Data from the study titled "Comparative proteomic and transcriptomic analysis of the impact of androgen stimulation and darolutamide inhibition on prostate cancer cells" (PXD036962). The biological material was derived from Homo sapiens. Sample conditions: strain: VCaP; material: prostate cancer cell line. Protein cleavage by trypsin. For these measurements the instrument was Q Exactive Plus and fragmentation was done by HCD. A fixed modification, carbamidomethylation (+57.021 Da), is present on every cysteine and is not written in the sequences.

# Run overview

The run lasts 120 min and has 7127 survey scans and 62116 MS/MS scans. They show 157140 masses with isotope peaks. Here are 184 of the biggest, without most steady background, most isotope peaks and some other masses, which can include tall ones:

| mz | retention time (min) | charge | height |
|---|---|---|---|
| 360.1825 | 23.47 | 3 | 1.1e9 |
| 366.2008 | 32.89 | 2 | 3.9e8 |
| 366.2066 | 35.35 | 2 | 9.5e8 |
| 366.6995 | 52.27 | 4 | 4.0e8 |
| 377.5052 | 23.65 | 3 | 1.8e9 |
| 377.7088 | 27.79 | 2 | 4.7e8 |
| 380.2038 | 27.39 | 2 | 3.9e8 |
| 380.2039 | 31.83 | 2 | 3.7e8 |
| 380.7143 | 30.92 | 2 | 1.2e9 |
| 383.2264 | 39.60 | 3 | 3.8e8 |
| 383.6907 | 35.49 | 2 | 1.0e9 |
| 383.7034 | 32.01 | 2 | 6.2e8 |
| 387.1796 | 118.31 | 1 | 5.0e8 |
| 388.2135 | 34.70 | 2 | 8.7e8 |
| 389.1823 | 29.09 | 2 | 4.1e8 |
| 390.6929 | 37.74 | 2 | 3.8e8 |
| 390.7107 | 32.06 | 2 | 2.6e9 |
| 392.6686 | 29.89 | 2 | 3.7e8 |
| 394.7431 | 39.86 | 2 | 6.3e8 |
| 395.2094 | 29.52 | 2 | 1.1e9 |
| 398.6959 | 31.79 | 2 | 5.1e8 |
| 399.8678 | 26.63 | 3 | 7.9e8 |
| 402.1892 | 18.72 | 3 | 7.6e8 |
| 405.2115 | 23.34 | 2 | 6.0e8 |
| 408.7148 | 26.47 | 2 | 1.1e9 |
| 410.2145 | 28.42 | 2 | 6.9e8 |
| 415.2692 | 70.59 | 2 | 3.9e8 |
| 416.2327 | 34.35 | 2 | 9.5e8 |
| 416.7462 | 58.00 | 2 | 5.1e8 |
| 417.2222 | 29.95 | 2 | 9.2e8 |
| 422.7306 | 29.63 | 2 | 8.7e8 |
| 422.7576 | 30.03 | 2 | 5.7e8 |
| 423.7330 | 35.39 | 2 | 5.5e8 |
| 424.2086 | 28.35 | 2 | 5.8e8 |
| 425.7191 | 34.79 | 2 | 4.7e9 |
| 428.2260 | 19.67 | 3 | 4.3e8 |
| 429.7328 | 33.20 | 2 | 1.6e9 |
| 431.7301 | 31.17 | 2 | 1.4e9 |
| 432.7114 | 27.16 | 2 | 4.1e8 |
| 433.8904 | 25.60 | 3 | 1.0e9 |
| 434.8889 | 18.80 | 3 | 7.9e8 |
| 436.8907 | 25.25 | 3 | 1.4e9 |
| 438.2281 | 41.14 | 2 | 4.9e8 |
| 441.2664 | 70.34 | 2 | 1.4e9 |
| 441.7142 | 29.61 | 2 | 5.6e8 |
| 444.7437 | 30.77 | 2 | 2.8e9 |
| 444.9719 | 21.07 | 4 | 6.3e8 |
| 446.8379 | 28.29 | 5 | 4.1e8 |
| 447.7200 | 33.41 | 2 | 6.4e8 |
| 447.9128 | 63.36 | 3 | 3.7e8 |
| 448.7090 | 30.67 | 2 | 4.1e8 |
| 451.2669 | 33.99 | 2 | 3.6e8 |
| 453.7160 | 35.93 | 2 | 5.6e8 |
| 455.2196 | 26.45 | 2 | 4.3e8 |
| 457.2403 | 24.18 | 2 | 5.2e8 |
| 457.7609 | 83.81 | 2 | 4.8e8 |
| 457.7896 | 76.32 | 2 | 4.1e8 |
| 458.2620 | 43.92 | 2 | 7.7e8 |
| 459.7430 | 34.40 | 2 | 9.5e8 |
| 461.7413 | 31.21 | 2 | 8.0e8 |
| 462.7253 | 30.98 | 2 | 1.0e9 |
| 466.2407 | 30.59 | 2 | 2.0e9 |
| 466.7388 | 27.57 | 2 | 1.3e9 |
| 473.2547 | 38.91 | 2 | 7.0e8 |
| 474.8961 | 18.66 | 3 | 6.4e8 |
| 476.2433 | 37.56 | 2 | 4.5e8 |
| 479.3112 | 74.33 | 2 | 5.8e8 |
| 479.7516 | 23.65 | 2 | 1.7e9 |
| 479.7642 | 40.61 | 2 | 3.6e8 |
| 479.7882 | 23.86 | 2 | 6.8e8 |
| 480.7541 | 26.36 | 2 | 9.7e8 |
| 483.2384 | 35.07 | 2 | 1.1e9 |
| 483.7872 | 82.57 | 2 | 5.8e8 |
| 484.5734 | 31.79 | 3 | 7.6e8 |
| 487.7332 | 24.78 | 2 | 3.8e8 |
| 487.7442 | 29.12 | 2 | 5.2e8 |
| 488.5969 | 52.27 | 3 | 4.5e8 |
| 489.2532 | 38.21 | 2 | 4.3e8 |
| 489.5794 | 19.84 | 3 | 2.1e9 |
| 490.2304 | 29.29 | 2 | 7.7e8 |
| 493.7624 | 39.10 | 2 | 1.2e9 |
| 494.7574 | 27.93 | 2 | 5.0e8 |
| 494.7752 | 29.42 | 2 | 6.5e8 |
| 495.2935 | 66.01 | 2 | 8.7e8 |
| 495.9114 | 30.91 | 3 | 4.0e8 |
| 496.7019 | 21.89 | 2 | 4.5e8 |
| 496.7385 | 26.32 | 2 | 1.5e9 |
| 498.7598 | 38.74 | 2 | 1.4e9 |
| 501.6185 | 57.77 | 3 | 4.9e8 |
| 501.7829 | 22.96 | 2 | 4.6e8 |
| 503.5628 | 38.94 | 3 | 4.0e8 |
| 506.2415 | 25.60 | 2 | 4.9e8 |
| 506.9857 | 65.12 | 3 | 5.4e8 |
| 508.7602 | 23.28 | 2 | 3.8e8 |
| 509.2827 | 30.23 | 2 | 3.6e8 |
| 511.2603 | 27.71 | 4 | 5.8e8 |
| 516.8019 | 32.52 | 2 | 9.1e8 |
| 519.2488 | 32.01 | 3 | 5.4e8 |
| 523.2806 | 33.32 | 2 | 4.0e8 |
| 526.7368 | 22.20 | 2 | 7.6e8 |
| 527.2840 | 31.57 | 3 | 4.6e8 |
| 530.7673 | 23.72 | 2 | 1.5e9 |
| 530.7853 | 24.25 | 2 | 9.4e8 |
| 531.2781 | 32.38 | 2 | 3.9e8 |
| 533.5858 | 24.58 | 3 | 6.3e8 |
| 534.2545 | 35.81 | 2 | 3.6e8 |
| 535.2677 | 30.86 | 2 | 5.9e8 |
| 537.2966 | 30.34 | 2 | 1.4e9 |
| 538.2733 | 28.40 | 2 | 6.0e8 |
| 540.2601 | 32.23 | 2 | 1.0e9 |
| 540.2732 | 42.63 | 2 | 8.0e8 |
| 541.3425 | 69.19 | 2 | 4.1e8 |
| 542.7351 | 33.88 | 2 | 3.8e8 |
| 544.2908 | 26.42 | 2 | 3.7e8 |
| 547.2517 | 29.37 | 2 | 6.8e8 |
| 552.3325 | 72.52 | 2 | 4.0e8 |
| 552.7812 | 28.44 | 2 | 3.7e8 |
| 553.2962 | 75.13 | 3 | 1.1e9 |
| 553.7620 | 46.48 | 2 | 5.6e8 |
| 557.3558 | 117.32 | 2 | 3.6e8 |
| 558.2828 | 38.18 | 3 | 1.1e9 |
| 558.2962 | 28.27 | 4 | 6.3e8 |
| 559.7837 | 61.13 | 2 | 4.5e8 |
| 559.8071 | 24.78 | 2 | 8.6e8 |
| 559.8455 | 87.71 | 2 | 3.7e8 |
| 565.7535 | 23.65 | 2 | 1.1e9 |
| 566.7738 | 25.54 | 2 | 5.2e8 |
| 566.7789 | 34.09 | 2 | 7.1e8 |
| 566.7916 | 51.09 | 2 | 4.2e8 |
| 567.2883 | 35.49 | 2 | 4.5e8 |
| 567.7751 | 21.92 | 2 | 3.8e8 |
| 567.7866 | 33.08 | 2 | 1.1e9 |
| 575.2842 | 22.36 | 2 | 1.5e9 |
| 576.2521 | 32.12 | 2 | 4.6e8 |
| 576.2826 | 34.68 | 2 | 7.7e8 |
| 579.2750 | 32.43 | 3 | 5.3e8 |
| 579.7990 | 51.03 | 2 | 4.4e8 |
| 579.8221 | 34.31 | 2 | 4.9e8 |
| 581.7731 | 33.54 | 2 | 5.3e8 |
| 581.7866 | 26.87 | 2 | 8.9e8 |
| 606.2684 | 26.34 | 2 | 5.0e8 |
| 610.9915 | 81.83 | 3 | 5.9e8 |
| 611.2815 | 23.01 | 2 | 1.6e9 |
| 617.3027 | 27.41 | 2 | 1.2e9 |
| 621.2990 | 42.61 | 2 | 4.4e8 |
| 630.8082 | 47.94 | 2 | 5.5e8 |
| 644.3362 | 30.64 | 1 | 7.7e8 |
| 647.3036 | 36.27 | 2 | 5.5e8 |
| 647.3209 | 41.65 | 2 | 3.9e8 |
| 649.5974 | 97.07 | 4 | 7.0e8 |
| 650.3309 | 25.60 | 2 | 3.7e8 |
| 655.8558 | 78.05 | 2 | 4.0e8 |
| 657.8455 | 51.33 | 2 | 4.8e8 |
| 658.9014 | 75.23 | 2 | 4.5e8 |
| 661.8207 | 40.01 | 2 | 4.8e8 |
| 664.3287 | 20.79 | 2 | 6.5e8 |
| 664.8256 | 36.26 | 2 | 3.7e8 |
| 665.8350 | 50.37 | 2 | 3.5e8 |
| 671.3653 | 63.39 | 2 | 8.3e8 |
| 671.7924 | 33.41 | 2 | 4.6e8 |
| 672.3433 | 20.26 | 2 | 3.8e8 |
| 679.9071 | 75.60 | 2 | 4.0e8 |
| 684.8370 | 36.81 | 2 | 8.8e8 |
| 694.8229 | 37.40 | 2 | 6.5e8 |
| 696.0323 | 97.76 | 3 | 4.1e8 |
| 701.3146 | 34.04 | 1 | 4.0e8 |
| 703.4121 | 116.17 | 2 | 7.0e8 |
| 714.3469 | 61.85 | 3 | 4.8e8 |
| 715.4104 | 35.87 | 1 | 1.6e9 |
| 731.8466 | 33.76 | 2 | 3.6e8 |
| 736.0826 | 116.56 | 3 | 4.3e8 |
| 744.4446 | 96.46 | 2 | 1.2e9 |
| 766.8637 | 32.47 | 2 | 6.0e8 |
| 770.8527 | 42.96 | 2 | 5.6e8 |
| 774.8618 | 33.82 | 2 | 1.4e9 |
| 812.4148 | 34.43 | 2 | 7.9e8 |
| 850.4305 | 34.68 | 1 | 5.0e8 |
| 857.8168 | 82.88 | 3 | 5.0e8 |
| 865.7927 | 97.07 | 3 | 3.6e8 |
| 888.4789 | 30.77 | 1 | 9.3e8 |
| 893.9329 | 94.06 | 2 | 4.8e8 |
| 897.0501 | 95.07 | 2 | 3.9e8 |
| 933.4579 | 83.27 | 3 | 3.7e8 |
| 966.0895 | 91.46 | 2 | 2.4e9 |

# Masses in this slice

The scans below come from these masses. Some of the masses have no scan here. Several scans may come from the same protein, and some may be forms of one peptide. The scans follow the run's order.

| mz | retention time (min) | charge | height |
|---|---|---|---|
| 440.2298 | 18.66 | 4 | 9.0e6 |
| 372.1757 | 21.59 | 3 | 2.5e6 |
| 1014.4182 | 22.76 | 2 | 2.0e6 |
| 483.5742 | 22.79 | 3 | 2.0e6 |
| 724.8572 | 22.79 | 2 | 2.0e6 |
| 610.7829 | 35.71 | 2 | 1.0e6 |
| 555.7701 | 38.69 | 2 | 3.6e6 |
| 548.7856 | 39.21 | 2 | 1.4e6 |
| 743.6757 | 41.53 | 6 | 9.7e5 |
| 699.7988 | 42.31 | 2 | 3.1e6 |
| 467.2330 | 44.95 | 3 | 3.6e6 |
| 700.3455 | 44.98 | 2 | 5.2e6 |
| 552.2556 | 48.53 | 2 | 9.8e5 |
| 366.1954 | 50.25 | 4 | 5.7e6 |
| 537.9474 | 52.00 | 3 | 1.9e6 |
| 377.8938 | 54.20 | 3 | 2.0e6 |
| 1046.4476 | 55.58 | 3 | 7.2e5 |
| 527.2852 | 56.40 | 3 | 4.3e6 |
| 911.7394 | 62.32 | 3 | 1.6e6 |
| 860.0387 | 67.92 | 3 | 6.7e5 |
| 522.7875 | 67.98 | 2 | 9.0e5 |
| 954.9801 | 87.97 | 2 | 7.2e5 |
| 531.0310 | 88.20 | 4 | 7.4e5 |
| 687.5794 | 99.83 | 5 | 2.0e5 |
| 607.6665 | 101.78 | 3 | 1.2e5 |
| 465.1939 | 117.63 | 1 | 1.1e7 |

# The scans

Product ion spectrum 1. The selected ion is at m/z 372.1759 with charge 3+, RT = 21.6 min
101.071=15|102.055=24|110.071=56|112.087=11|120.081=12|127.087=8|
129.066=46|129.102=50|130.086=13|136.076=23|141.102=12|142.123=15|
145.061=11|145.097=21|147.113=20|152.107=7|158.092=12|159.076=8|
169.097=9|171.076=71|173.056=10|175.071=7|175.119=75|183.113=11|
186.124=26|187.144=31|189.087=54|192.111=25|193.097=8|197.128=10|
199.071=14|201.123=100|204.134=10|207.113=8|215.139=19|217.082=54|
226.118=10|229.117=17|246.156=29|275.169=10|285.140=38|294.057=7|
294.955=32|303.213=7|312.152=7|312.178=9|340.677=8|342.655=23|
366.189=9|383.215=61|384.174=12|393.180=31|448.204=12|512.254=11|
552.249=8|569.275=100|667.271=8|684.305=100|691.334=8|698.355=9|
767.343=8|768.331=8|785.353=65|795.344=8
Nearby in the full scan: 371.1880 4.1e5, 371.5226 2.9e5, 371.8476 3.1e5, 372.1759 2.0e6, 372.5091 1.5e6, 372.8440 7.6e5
Peak annotations:
- 175.119: y1
- 785.353: y6
- 217.082: b2
- 189.087: a2
- 393.180: y6++
- 136.076: imm Y
- 199.071: b2-H2O
- 384.174: y6-H2O++
- 158.092: y1-NH3
- 112.087: imm R-NH3
- 768.331: y6-NH3
- 767.343: y6-H2O
- 312.152: b3-H2O
Ranking:
* TDLSYLCSR [40%]
* QSLSFSTCGK [15%]
Different peptides fit this precursor.
From: Phosphorylase b kinase regulatory subunit alpha, skeletal muscle isoform (PHKA1, P46020), if the peptide is right

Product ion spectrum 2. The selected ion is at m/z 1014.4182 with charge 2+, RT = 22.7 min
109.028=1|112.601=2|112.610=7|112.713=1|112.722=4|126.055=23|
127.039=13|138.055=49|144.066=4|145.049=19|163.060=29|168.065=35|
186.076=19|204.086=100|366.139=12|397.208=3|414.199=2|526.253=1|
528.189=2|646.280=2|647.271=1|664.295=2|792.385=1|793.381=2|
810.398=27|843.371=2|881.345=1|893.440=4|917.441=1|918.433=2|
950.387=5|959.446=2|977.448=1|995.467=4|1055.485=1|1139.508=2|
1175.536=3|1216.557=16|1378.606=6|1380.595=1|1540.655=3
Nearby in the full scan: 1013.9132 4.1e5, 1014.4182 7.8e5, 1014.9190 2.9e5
Peak annotations: none
Ranking: no peptide assigned

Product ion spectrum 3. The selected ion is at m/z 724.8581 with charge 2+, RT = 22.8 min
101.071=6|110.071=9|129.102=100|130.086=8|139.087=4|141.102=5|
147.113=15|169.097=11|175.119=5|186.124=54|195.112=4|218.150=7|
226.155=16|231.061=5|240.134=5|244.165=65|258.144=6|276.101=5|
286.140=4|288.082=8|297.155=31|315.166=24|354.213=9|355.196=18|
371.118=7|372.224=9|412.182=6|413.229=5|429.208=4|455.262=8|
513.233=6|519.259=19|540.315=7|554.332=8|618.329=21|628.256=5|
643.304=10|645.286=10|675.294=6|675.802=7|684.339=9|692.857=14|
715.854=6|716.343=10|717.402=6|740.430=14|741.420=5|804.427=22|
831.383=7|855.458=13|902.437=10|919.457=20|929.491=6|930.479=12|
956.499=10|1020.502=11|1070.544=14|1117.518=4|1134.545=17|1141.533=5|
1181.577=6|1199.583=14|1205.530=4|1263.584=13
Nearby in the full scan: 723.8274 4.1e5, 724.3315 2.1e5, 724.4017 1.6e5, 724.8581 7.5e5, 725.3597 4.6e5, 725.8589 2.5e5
Peak annotations:
- 129.102: y1-H2O
- 244.165: y2
- 186.124: b2
- 297.155: b3-H2O
- 315.166: b3
- 804.427: y7
- 618.329: y5
- 919.457: y8
- 519.259: y4
- 355.196: y3-NH3
- 1134.545: y10
- 226.155: y2-H2O
- 147.113: y1
- 692.857: p-CH4SO++
- 1199.583: y11-CH4SO
- 740.430: y7-CH4SO
- 1070.544: y10-CH4SO
- 855.458: y8-CH4SO
- 1263.584: y11
- 1020.502: y9
- 169.097: b2-NH3
- 716.343: p-NH3++
- 956.499: y9-CH4SO
- 645.286: b6
- 354.213: y3-H2O
- 372.224: y3
- 455.262: y4-CH4SO
- 554.332: y5-CH4SO
- 130.086: y1-NH3
- 831.383: b8
- 717.402: y6
- 715.854: p-H2O++
- 412.182: b4-NH3
- 101.071: imm Q
- 258.144: internal-KE
- 513.233: b5-NH3
- 628.256: b6-NH3
- 276.101: internal-M(ox)Q
- 240.134: internal-KE-H2O
- 1117.518: y10-NH3
- 429.208: b4
Ranking:
* GKENTDSVVM(ox)QPK [99%]
From: CCAAT/enhancer-binding protein zeta (CEBPZ, Q03701)

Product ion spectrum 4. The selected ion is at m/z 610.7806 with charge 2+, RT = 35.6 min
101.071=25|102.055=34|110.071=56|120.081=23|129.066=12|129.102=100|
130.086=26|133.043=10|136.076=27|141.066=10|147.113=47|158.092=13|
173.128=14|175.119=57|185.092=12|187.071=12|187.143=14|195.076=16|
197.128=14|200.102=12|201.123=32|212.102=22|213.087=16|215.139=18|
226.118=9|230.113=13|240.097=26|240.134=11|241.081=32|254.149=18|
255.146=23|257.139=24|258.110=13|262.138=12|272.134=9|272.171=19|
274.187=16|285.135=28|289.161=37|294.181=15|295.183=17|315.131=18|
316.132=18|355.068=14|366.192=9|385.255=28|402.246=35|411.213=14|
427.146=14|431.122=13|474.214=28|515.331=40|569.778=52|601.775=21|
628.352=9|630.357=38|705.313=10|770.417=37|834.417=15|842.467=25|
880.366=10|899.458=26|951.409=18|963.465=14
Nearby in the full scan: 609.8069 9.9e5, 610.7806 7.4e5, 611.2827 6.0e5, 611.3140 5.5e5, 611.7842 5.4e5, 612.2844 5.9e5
Peak annotations:
- 175.119: y1
- 515.331: y4
- 630.357: y5
- 289.161: y2
- 770.417: y7-CH4SO
- 402.246: y3
- 102.055: imm E
- 241.081: b2-NH3
- 899.458: y8-CH4SO
- 240.097: b2-H2O
- 101.071: a1
- 601.775: p-H2O++
- 834.417: y7
- 963.465: y8
- 427.146: b4-NH3
- 258.110: b2
- 158.092: y1-NH3
- 230.113: a2
- 272.134: y2-NH3
Ranking:
* QEEGM(ox)DLINR [99%]
From: PPP2R1A-PPP2R2A-interacting phosphatase regulator 1 (PABIR1, Q96E09)

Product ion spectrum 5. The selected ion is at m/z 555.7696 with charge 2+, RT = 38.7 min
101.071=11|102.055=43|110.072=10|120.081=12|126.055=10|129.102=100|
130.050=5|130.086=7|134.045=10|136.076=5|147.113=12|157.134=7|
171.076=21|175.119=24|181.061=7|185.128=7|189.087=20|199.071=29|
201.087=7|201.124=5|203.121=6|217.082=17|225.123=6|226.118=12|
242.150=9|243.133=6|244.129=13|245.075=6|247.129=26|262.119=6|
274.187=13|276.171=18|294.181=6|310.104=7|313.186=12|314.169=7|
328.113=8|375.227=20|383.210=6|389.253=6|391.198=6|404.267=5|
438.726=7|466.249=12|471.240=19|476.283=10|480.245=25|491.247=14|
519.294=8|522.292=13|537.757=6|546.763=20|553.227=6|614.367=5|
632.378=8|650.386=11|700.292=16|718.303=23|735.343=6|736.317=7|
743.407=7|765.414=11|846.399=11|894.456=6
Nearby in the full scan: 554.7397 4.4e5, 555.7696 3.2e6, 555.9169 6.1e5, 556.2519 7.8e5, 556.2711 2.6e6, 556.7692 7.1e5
Peak annotations:
- 102.055: a1
- 199.071: b2-H2O
- 247.129: y2
- 480.245: b8-H2O++
- 718.303: b6-H2O
- 546.763: p-H2O++
- 375.227: y3
- 189.087: a2
- 276.171: internal-KF
- 217.082: b2
- 491.247: y8++
- 522.292: y4
- 244.129: internal-DK
- 120.081: imm F
- 846.399: b7-H2O
- 765.414: y6
- 650.386: y5
- 134.045: y1
- 328.113: b3-H2O
- 632.378: y5-H2O
- 519.294: internal-DKFK
- 736.317: b6
- 438.726: y7-H2O++
- 391.198: internal-DKF
- 389.253: internal-FKL
- 383.210: y6++
- 245.075: internal-ED
- 894.456: y7
- 404.267: internal-KFK
Ranking:
* ESEDKFKLD [99%]
From: GPI-specific phospholipase A2-like PGAP3 (PGAP3, Q96FM1)

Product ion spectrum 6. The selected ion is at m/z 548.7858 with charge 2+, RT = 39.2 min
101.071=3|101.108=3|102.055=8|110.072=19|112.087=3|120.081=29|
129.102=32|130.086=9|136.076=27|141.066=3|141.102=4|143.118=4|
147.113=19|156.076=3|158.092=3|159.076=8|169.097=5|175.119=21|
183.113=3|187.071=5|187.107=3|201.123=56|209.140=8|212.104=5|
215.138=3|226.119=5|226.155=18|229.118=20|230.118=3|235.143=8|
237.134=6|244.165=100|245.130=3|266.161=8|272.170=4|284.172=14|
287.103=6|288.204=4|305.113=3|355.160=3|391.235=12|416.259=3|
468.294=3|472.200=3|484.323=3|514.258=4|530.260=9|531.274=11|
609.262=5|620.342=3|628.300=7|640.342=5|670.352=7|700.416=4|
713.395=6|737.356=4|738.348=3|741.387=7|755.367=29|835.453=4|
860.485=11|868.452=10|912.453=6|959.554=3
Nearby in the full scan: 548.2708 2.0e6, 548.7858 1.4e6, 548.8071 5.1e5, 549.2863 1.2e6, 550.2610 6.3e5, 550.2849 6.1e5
Peak annotations:
- 201.123: a2
- 129.102: y1-H2O
- 755.367: y7
- 229.118: b2
- 147.113: y1
- 110.072: imm H
- 284.172: y2
- 868.452: y8
- 130.086: y1-NH3
- 266.161: y2-H2O
- 640.342: y6
- 737.356: y7-H2O
- 738.348: y7-NH3
- 468.294: y4
- 101.108: imm K
Ranking:
* DIIN(deam)GDAIHK [99%]
From: Protein SCAI (SCAI, Q8N9R8)

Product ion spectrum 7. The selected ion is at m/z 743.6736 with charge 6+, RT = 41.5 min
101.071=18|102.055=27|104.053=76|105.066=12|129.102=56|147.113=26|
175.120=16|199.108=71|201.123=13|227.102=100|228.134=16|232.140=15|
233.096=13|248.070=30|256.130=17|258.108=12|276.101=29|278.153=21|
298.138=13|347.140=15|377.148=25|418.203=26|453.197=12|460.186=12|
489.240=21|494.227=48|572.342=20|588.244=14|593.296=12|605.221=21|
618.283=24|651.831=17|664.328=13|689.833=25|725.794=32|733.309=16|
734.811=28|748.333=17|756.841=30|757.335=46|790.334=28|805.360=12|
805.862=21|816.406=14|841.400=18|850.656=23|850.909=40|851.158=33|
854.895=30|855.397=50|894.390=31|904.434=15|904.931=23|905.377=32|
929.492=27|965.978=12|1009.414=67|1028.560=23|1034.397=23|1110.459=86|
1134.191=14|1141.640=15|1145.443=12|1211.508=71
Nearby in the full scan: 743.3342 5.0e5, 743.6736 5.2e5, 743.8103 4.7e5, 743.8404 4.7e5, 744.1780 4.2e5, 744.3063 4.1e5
Peak annotations: none
Ranking: not identified

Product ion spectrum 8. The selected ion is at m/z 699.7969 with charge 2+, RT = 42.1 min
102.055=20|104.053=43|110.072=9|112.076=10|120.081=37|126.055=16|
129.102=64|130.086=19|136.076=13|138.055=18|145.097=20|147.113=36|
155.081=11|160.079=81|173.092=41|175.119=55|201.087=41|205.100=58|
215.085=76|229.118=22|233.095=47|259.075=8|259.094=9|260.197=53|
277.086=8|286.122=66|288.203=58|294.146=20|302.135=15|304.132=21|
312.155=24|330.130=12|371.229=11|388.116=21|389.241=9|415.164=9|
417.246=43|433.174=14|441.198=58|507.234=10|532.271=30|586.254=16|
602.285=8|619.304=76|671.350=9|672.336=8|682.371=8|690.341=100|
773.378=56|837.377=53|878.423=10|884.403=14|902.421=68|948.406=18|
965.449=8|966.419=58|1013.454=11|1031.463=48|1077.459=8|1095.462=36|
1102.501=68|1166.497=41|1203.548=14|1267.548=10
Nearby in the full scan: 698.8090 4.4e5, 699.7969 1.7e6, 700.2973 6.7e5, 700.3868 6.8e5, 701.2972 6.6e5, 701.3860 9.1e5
Peak annotations:
- 690.341: y6
- 619.304: y5
- 215.085: b2-H2O
- 902.421: y8-CH4SO
- 1102.501: y10-CH4SO
- 286.122: b3-H2O
- 205.100: a2
- 288.203: y2
- 966.419: y8
- 773.378: y7-CH4SO
- 175.119: y1
- 837.377: y7
- 1031.463: y9-CH4SO
- 233.095: b2
- 104.053: imm M
- 417.246: y3
- 173.092: internal-TA
- 201.087: internal-AE
- 1166.497: y10
- 1095.462: y9
- 532.271: y4
- 304.132: b3
- 102.055: imm E
- 145.097: internal-TA-CO
- 948.406: y8-H2O
- 302.135: internal-TAE
- 1203.548: y11-CH4SO
- 433.174: b4
- 330.130: internal-AEE
- 155.081: internal-TA-H2O
- 1267.548: y11
- 415.164: b4-H2O
- 259.094: internal-EE
- 259.075: internal-EM(ox)-H2O
- 277.086: internal-EM(ox)
- 1077.459: y9-H2O
- 672.336: y6-H2O
Ranking:
* MTAEEM(ox)ASDELR [99%]
From: Transcription elongation factor A protein 3 (TCEA3, O75764)

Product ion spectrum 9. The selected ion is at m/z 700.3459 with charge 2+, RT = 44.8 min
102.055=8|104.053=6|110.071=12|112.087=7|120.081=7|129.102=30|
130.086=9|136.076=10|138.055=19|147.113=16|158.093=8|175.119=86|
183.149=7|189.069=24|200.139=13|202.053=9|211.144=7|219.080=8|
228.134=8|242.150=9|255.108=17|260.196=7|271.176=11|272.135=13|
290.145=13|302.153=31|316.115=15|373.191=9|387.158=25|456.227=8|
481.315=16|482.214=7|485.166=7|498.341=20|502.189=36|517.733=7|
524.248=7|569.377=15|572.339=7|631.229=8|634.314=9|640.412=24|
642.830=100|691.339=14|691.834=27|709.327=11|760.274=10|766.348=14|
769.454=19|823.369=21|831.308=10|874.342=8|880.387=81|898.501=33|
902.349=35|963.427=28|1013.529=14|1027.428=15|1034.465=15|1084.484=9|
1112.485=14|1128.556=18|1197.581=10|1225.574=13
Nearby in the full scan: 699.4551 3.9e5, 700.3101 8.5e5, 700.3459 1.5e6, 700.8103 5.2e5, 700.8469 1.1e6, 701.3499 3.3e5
Peak annotations:
- 642.830: y11++
- 175.119: y1
- 502.189: b4
- 902.349: b8
- 898.501: y8
- 691.834: p-NH3++
- 387.158: b3
- 640.412: y6
- 498.341: y4
- 769.454: y7
- 1128.556: y10
- 255.108: b2-NH3
- 481.315: y4-NH3
- 569.377: y5
- 1013.529: y9
- 1112.485: b10
- 691.339: p-H2O++
- 1225.574: b11
- 272.135: b2
- 271.176: y2-NH3
- 760.274: b6
- 1197.581: a11
- 831.308: b7
- 634.314: y11-NH3++
- 1084.484: a10
- 631.229: b5
- 158.093: y1-NH3
- 102.055: imm E
- 485.166: b4-NH3
- 211.144: internal-PL
- 183.149: internal-PL-CO
- 112.087: imm R-NH3
Ranking:
* DRDDEEAAPLLR [99%]
From: H(+)/Cl(-) exchange transporter 7 (CLCN7, P51798)

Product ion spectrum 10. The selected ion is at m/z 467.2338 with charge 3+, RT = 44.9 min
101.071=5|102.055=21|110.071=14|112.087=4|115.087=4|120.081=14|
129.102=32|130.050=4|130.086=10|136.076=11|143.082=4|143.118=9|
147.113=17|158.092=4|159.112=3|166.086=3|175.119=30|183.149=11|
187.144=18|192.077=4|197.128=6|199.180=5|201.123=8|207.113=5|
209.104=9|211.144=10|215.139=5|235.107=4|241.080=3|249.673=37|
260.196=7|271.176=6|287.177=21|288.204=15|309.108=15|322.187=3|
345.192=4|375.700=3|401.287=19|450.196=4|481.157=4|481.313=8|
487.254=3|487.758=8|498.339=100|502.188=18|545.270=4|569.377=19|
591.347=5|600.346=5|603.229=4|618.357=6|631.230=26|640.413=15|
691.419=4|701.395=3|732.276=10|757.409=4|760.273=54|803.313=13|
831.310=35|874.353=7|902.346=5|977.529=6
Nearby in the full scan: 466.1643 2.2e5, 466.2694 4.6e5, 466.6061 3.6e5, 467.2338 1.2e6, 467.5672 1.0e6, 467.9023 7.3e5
Same neutral mass as scan 9, at another charge and at about the same time. The peaks in common include scan 9's b5, b6, b7, b8, y1, y4, y5 and y6.
Peak annotations:
- 498.339: y4
- 760.273: b6
- 249.673: y4++
- 831.310: b7
- 175.119: y1
- 631.230: b5
- 102.055: imm E
- 401.287: y3
- 569.377: y5
- 502.188: b4
- 288.204: y2
- 640.413: y6
- 803.313: a7
- 183.149: internal-PL-CO
- 211.144: internal-PL
- 732.276: a6
- 481.313: y4-NH3
- 874.353: a8
- 271.176: y2-NH3
- 902.346: b8
- 115.087: internal-AA-CO
- 112.087: imm R-NH3
- 143.082: internal-AA
- 158.092: y1-NH3
Ranking:
* DRDDEEAAPLLR [99%]
From: H(+)/Cl(-) exchange transporter 7 (CLCN7, P51798)

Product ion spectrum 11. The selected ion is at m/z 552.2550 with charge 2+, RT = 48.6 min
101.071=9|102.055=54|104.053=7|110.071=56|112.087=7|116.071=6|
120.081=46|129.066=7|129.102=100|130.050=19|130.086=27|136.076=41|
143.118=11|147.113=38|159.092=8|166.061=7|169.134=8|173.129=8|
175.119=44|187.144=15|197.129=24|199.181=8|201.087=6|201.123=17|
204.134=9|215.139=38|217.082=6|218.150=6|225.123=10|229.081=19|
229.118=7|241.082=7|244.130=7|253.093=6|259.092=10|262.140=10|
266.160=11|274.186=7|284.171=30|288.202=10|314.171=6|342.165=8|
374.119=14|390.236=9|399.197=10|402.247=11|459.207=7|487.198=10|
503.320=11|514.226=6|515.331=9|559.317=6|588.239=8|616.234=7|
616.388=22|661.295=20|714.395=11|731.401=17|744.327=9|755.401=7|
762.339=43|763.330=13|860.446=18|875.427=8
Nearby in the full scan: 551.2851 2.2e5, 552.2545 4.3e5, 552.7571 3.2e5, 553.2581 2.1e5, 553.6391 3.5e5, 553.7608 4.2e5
Peak annotations:
- 129.102: y1-H2O
- 110.071: imm H
- 102.055: imm E
- 120.081: imm F
- 762.339: y6
- 147.113: y1
- 284.171: y2
- 130.086: y1-NH3
- 661.295: y5
- 229.081: b2
- 266.160: y2-H2O
- 399.197: y3
- 744.327: y6-H2O
- 875.427: y7
- 342.165: b3
- 201.087: a2
- 314.171: a3
- 514.226: y4
Ranking:
* (fo)-AEITFDDHK [85%]
From: Filamin-B (FLNB, O75369)

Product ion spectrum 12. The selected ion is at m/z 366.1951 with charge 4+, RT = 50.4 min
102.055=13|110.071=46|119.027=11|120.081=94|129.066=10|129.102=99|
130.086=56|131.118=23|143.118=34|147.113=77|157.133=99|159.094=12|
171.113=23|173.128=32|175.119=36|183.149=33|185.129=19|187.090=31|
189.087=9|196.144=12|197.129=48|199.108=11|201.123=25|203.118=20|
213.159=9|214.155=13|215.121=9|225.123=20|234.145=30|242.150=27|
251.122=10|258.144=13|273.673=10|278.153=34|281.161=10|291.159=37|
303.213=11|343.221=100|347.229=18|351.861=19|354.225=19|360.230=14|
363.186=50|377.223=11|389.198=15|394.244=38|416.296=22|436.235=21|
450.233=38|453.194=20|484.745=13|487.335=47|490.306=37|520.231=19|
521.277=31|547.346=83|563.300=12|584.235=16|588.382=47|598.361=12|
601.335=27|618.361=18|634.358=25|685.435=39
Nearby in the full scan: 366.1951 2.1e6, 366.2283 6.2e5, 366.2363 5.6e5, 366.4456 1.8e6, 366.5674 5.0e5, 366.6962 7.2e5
Peak annotations: none
Ranking: no reliable match

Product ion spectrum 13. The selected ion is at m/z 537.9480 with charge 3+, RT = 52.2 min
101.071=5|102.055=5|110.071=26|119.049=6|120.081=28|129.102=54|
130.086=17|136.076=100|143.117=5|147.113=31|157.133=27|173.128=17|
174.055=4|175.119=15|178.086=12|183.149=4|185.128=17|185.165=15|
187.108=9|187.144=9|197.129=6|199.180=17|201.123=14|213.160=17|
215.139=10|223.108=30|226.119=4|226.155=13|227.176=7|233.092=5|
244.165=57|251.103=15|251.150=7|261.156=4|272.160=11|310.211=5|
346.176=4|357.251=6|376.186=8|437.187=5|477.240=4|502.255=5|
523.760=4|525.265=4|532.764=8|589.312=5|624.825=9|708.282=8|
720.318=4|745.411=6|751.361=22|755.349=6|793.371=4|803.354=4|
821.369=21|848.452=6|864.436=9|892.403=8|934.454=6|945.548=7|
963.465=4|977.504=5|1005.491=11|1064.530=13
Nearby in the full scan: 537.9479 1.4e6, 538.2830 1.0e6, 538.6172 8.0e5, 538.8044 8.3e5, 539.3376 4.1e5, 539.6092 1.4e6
Peak annotations:
- 136.076: imm Y
- 244.165: y2
- 129.102: y1-H2O
- 147.113: y1
- 223.108: a2
- 157.133: internal-IA-CO
- 110.071: imm H
- 130.086: y1-NH3
- 173.128: internal-SI-CO
- 185.128: internal-IA
- 251.103: b2
- 201.123: internal-SI
- 1064.530: y9
- 226.155: y2-H2O
- 272.160: internal-SIA
- 215.139: internal-IT
- 187.144: internal-IT-CO
- 624.825: y11++
- 532.764: y9++
- 251.150: internal-HI
- 197.129: internal-IT-H2O
- 357.251: y3
- 745.411: y7
- 589.312: y10++
- 233.092: b2-H2O
- 346.176: b3-H2O
- 963.465: y8
- 523.760: y9-H2O++
Ranking:
* YSIAITW(diox)GGHHIPK [90%]
From: Filamin-B (FLNB, O75369)

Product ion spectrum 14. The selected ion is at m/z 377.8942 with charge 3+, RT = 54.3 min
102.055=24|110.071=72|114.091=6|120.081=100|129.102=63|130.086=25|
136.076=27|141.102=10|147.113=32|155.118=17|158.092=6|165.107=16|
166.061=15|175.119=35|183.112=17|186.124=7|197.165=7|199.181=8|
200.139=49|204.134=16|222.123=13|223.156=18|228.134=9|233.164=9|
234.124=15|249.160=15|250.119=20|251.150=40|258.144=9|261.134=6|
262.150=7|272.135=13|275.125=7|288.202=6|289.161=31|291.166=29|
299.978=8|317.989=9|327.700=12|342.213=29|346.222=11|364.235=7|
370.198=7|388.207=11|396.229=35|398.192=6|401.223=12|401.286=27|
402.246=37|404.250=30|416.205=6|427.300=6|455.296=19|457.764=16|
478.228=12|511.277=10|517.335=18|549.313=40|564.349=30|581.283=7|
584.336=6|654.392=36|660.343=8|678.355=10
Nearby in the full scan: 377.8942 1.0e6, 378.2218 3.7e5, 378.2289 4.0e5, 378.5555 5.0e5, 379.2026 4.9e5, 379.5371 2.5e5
Peak annotations:
- 110.071: imm H
- 129.102: y1-H2O
- 200.139: a2
- 654.392: y6
- 396.229: y7++
- 147.113: y1
- 404.250: y4
- 291.166: y3
- 130.086: y1-NH3
- 517.335: y5
- 204.134: y2
- 327.700: y6++
- 388.207: internal-LHH
- 258.144: internal-LSG
- 228.134: b2
- 186.124: y2-H2O
- 364.235: internal-LLH
Ranking:
* NLLHHILSGK [99%]
From: Phosphorylase b kinase regulatory subunit alpha, skeletal muscle isoform (PHKA1, P46020) (or a close relative)
Likely interfering peptide: KAAALEFLNR/3 at m/z 378.22, with y1 175.119, y2 289.161, b4 342.213, y3 402.246, b5 455.296, y4 549.313, b6 584.336, y5 678.355

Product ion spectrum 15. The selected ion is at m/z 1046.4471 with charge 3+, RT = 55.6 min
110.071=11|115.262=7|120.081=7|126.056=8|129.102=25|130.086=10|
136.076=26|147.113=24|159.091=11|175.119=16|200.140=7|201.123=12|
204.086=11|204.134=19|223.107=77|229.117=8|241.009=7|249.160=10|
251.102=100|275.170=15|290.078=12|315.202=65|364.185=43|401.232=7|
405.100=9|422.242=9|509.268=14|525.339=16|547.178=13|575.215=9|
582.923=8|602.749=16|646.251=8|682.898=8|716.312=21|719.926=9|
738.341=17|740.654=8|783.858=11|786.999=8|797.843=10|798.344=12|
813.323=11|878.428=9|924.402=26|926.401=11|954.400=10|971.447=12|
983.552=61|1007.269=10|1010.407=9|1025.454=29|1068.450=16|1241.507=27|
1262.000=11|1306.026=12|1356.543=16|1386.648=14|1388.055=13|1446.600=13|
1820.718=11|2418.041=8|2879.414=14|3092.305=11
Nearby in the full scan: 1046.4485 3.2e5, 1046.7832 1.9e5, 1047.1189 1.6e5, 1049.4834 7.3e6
Peak annotations: none
Ranking: unknown

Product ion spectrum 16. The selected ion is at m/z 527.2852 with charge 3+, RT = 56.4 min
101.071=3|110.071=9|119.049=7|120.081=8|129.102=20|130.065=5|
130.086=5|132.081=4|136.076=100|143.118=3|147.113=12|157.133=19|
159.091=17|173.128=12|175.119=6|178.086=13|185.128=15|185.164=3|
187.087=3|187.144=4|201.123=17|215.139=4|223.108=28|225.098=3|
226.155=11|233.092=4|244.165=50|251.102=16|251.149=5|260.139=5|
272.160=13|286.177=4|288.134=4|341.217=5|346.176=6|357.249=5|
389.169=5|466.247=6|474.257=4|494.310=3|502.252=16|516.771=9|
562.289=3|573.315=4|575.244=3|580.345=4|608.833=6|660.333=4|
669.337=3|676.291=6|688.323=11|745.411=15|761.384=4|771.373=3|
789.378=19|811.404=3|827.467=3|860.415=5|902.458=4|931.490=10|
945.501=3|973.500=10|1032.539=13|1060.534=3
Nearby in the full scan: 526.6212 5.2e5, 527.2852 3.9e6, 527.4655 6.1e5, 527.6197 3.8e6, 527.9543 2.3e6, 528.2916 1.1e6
Compared with scan 13, this peptide measures about 31.99 Da lighter. Shared peaks include scan 13's b2, y1, y2, y3 and y7. Moved by the same mass, divided by the ion's charge: scan 13's y8 to 931.490, y9 to 1032.539, y9++ to 516.771, y10++ to 573.315, y11++ to 608.833.
Peak annotations:
- 136.076: imm Y
- 244.165: y2
- 223.108: a2
- 129.102: y1-H2O
- 157.133: internal-IA-CO
- 201.123: internal-SI
- 159.091: imm W
- 251.102: b2
- 185.128: internal-IA
- 745.411: y7
- 1032.539: y9
- 272.160: internal-SIA
- 147.113: y1
- 173.128: internal-SI-CO
- 226.155: y2-H2O
- 931.490: y8
- 110.071: imm H
- 516.771: y9++
- 608.833: y11++
- 346.176: b3-H2O
- 466.247: y8++
- 130.086: y1-NH3
- 251.149: internal-HI
- 260.139: internal-TW-CO
- 357.249: y3
- 389.169: internal-GGHH
- 286.177: internal-AIT
- 573.315: y10++
- 233.092: b2-H2O
- 215.139: internal-IT
- 187.144: internal-IT-CO
- 288.134: internal-TW
- 494.310: y4
Ranking:
* YSIAITWGGHHIPK [99%]
From: Filamin-B (FLNB, O75369)

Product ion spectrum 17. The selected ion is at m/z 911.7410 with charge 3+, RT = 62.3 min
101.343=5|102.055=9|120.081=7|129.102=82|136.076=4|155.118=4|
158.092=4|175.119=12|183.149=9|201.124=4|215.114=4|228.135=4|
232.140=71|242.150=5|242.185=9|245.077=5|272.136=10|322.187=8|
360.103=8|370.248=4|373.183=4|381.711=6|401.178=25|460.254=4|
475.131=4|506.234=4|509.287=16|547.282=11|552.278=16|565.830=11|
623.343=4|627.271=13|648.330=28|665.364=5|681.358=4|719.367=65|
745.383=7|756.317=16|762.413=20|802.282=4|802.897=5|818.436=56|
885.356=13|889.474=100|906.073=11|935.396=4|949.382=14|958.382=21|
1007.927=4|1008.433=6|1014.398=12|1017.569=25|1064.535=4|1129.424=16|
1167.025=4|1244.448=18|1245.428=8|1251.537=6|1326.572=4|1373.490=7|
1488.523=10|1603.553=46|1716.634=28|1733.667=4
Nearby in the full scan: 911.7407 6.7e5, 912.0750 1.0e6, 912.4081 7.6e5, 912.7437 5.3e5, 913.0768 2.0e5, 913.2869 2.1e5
Peak annotations:
- 889.474: y9
- 232.140: y2
- 719.367: y7
- 818.436: y8
- 1603.553: b13
- 648.330: y6
- 1716.634: b14
- 401.178: b3
- 1017.569: y10
- 958.382: b16++
- 1244.448: b10
- 509.287: y10++
- 756.317: b6
- 1129.424: b9
- 949.382: b16-H2O++
- 627.271: b5
- 885.356: b7
- 175.119: y1
- 1014.398: b8
- 565.830: y11++
- 547.282: y5
- 1488.523: b12
- 272.136: b2
- 242.185: internal-LK
- 102.055: imm E
- 360.103: internal-EDD
- 1373.490: b11
- 745.383: y14++
- 1251.537: b22++
- 1008.433: b17++ 13C
- 245.077: internal-DE
- 802.897: y15++
- 242.150: internal-AVA
- 1007.927: b17++
- 370.248: internal-KAVA
- 802.282: b13++
- 373.183: a3
- 1167.025: y21++
- 623.343: y12++
- 460.254: y4
- 475.131: internal-DDED
- 215.114: y2-NH3
- 201.124: internal-SL
- 158.092: y1-NH3
Ranking:
* RDEPEEEEDDEDDLKAVATSLDGR [99%]
From: Serine/threonine-protein kinase WNK2 (WNK2, Q9Y3S1)

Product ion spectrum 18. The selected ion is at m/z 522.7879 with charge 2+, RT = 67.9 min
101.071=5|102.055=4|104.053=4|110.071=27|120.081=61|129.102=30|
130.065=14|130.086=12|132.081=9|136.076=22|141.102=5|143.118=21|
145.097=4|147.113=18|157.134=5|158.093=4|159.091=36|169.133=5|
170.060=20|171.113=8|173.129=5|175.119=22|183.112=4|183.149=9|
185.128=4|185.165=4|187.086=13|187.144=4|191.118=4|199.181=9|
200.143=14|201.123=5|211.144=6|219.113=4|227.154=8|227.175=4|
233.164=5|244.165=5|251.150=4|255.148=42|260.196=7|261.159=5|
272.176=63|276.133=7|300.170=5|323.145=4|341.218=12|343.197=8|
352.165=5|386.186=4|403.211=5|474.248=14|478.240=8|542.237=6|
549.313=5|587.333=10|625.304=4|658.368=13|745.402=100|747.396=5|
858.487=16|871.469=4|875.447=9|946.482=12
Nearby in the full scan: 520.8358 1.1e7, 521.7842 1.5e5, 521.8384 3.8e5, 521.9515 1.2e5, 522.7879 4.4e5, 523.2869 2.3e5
Peak annotations:
- 745.402: y7
- 255.148: y2-NH3
- 159.091: imm W
- 175.119: y1
- 858.487: y8
- 474.248: y4
- 658.368: y6
- 587.333: y5
- 343.197: internal-SALA
- 157.134: internal-AL-CO
- 173.129: internal-IS-CO
- 300.170: b2
- 201.123: internal-IS
- 403.211: y3
- 104.053: imm M
- 185.128: internal-AL
- 386.186: y3-NH3
- 158.093: y1-NH3
- 183.112: internal-IS-H2O
Ranking:
* WISALAMPR [99%]
From: Rho guanine nucleotide exchange factor 5 (ARHGEF5, Q12774)

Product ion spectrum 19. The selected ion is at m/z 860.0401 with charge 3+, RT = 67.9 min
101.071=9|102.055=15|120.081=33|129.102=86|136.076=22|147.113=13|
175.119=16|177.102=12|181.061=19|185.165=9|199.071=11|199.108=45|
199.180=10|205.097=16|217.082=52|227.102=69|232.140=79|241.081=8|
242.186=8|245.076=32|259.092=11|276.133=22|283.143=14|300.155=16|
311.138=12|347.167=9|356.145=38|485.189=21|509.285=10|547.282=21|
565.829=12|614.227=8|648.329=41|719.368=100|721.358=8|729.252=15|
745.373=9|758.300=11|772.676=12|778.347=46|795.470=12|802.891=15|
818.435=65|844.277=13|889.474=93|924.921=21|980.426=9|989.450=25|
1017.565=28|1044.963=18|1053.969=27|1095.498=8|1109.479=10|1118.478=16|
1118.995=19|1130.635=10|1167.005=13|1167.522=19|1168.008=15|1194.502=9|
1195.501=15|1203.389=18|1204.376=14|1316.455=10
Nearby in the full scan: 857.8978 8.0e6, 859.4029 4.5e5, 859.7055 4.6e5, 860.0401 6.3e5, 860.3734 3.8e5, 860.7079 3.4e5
Peak annotations:
- 719.368: y7
- 889.474: y9
- 232.140: y2
- 227.102: internal-EP
- 818.435: y8
- 217.082: a2
- 778.347: y21+++
- 199.108: internal-EP-CO
- 648.329: y6
- 356.145: internal-EPE
- 245.076: b2
- 1017.565: y10
- 1053.969: y19++
- 989.450: y18++
- 485.189: internal-EPEE
- 547.282: y5
- 924.921: y17++
- 1044.963: y19-H2O++
- 1118.478: y20++
- 175.119: y1
- 802.891: y15++
- 729.252: b6
- 102.055: imm E
- 1167.005: y21++
- 565.829: y11++
- 259.092: internal-EE
- 509.285: y10++
- 1109.479: y20-H2O++
- 1130.635: y11
- 347.167: y3
- 980.426: y18-H2O++
- 745.373: y14++
- 241.081: internal-EE-H2O
- 242.186: internal-LK
- 614.227: internal-PEEEE
Ranking:
* DEPEEEEDDEDDLKAVATSLDGR selected as M+1 [99%]
From: Serine/threonine-protein kinase WNK2 (WNK2, Q9Y3S1)

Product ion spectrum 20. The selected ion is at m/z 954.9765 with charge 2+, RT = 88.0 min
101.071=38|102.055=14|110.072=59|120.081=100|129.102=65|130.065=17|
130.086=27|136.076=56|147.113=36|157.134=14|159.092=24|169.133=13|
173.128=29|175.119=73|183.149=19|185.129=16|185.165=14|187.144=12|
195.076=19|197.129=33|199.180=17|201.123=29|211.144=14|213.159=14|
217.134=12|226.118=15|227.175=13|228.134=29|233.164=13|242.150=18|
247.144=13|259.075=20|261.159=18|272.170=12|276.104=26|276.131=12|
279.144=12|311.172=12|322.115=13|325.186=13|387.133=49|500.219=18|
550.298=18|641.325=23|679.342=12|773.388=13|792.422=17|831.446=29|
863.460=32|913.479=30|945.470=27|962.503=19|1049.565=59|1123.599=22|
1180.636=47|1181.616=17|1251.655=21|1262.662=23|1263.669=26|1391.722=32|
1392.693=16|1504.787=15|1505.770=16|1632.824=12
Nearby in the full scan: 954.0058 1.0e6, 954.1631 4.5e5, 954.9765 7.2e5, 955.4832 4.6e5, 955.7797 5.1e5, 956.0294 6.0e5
Peak annotations:
- 120.081: imm F
- 175.119: y1
- 1049.565: y9
- 387.133: b3-NH3
- 101.071: a1
- 863.460: y7
- 276.104: b2
- 1263.669: y11
- 259.075: b2-NH3
- 500.219: b4-NH3
- 550.298: y4
- 792.422: y6
- 1505.770: y13
- 1392.693: y12
- 102.055: imm E
- 679.342: y5
Ranking:
* QM(ox)QLEN(deam)VSVALEFLDR [45%]
* QM(ox)QLENVSVALEFLDR selected as M+1 [25%]
* Q(deam)M(ox)QLENVSVALEFLDR [15%]
* QM(ox)Q(deam)LENVSVALEFLDR [10%]
From: Filamin-B (FLNB, O75369) (or a close relative)

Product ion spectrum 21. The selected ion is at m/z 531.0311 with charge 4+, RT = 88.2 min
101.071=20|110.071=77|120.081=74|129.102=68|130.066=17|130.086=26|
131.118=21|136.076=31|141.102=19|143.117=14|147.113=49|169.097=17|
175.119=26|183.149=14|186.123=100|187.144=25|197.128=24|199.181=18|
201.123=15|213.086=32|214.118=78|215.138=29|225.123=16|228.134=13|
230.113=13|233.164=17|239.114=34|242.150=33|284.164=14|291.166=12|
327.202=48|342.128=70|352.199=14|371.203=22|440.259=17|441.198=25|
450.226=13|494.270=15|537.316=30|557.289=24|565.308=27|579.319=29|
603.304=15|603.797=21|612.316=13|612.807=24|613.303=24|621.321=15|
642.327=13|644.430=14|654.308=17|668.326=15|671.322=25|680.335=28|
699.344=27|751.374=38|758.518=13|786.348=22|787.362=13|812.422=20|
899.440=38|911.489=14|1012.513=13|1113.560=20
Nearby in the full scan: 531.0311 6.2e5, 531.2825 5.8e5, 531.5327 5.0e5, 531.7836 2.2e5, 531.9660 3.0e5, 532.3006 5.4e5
Peak annotations:
- 186.123: a2
- 214.118: b2
- 110.071: imm H
- 342.128: internal-PDE
- 129.102: y1-H2O
- 147.113: y1
- 327.202: b3
- 899.440: y7
- 136.076: imm Y
- 130.086: y1-NH3
- 441.198: internal-PDEV
- 671.322: y5
- 613.303: y10-NH3++ 13C
- 557.289: y9++
- 612.807: y10-NH3++
- 371.203: y3
- 786.348: y6
- 1113.560: y9
- 101.071: imm Q
- 654.308: y5-NH3
- 668.326: b6
- 621.321: y10++
- 450.226: y7++
- 612.316: y10-H2O++
- 1012.513: y8
Ranking:
* NVIPDEVLQTLLDHYSHK [99%]
From: Zinc finger protein 148 (ZNF148, Q9UQR1)

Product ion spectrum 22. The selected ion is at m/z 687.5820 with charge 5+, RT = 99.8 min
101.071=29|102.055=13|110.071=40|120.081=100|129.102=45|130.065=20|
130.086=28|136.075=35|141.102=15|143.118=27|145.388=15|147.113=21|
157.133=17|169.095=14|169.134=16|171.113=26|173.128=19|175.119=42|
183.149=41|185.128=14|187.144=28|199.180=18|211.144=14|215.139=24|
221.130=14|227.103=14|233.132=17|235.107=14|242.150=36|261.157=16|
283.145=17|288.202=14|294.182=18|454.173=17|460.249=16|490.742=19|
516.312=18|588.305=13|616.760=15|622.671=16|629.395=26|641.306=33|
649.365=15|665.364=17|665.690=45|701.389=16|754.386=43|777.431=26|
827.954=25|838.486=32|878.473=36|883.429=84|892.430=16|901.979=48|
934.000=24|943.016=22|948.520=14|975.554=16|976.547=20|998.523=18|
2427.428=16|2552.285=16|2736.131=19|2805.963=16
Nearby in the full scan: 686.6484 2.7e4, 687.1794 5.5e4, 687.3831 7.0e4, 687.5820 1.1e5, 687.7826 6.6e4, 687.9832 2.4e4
Peak annotations:
- 120.081: imm F
- 883.429: b8
- 754.386: b7
- 175.119: y1
- 110.071: imm H
- 242.150: internal-GLA
- 878.473: y16++
- 641.306: b6
- 838.486: y7
- 101.071: imm Q
- 777.431: y14++
- 827.954: y15++
- 934.000: y17-NH3++
- 490.742: b9++
- 975.554: y8
- 235.107: a2
- 102.055: imm E
Ranking:
* DFAHLGLEPITLLQQTTSGLAHLHSLNIVHR selected as M+2 [85%]
From: Serine/threonine-protein kinase/endoribonuclease IRE1 (ERN1, O75460)

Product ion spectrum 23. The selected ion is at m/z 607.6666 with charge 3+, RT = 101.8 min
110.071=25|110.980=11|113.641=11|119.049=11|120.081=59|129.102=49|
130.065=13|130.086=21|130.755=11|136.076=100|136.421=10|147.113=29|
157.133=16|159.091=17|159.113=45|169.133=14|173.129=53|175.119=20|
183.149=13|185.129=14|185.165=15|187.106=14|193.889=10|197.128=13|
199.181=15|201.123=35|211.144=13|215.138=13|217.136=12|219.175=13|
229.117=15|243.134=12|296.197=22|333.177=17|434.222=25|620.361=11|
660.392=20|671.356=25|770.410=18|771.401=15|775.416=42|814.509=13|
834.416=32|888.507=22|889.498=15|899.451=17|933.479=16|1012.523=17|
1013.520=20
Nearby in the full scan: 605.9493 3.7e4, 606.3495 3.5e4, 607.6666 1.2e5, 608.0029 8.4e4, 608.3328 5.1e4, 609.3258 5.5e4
Peak annotations:
- 136.076: imm Y
- 120.081: b2-H2O++
- 129.102: y1-H2O
- 775.416: y7
- 834.416: b6
- 147.113: y1
- 434.222: y4
- 671.356: b5
- 888.507: y8
- 130.086: y1-NH3
- 660.392: y6
- 159.091: imm W
- 333.177: y3
- 933.479: b7
Ranking:
* KQDIWYVIDLLTGEK [99%]
From: Serine/threonine-protein kinase/endoribonuclease IRE1 (ERN1, O75460)

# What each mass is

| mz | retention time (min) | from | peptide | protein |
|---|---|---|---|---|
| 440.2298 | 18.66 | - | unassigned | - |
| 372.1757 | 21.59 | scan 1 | TDLSYLCSR (only a guess) | PHKA1, if the peptide is right |
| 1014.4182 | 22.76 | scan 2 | unassigned | - |
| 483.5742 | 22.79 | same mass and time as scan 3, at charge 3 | GKENTDSVVM(ox)QPK | CEBPZ |
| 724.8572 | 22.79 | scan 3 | GKENTDSVVM(ox)QPK | CEBPZ |
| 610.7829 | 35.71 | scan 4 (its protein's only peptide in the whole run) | QEEGM(ox)DLINR | PABIR1 (rests on one peptide) |
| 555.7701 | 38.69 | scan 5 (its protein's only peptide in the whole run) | ESEDKFKLD | PGAP3 (rests on one peptide) |
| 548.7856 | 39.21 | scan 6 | DIIN(deam)GDAIHK | SCAI |
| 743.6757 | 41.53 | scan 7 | unassigned | - |
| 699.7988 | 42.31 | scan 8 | MTAEEM(ox)ASDELR | TCEA3 |
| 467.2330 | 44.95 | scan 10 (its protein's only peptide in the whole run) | DRDDEEAAPLLR | CLCN7 (rests on one peptide) |
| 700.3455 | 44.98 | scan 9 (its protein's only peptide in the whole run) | DRDDEEAAPLLR | CLCN7 (rests on one peptide) |
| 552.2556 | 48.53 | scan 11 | (fo)-AEITFDDHK | FLNB |
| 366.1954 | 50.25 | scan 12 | unassigned | - |
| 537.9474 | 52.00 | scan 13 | YSIAITW(diox)GGHHIPK | FLNB |
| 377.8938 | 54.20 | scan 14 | NLLHHILSGK | PHKA1 (or a close relative) |
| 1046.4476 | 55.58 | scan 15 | unassigned | - |
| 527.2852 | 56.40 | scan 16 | YSIAITWGGHHIPK | FLNB |
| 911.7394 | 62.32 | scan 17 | RDEPEEEEDDEDDLKAVATSLDGR | WNK2 |
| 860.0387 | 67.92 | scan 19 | DEPEEEEDDEDDLKAVATSLDGR selected as M+1 | WNK2 |
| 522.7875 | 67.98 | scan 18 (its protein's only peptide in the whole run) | WISALAMPR | ARHGEF5 (rests on one peptide) |
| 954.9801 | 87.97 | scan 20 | QM(ox)QLEN(deam)VSVALEFLDR (modification uncertain) | FLNB (or a close relative) |
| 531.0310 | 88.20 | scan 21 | NVIPDEVLQTLLDHYSHK | ZNF148 |
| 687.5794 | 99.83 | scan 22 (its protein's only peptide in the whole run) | DFAHLGLEPITLLQQTTSGLAHLHSLNIVHR selected as M+2 | ERN1 (rests on one peptide) |
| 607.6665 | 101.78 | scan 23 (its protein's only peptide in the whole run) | KQDIWYVIDLLTGEK | ERN1 (rests on one peptide) |
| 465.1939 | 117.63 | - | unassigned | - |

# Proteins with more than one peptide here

- Scans 11, 13, 16 and 20: 3 peptides of Filamin-B (FLNB, O75369). These scans cover residues 74-89, 523-536 and 2236-2244 of its 2602 residues. 1 of the peptides could also come from a close relative.
- Scans 17 and 19: 2 peptides of Serine/threonine-protein kinase WNK2 (WNK2, Q9Y3S1). These scans cover residues 170-193 of its 2297 residues.
- Scans 22 and 23: 2 peptides of Serine/threonine-protein kinase/endoribonuclease IRE1 (ERN1, O75460). These scans cover residues 121-135 and 657-687 of its 977 residues.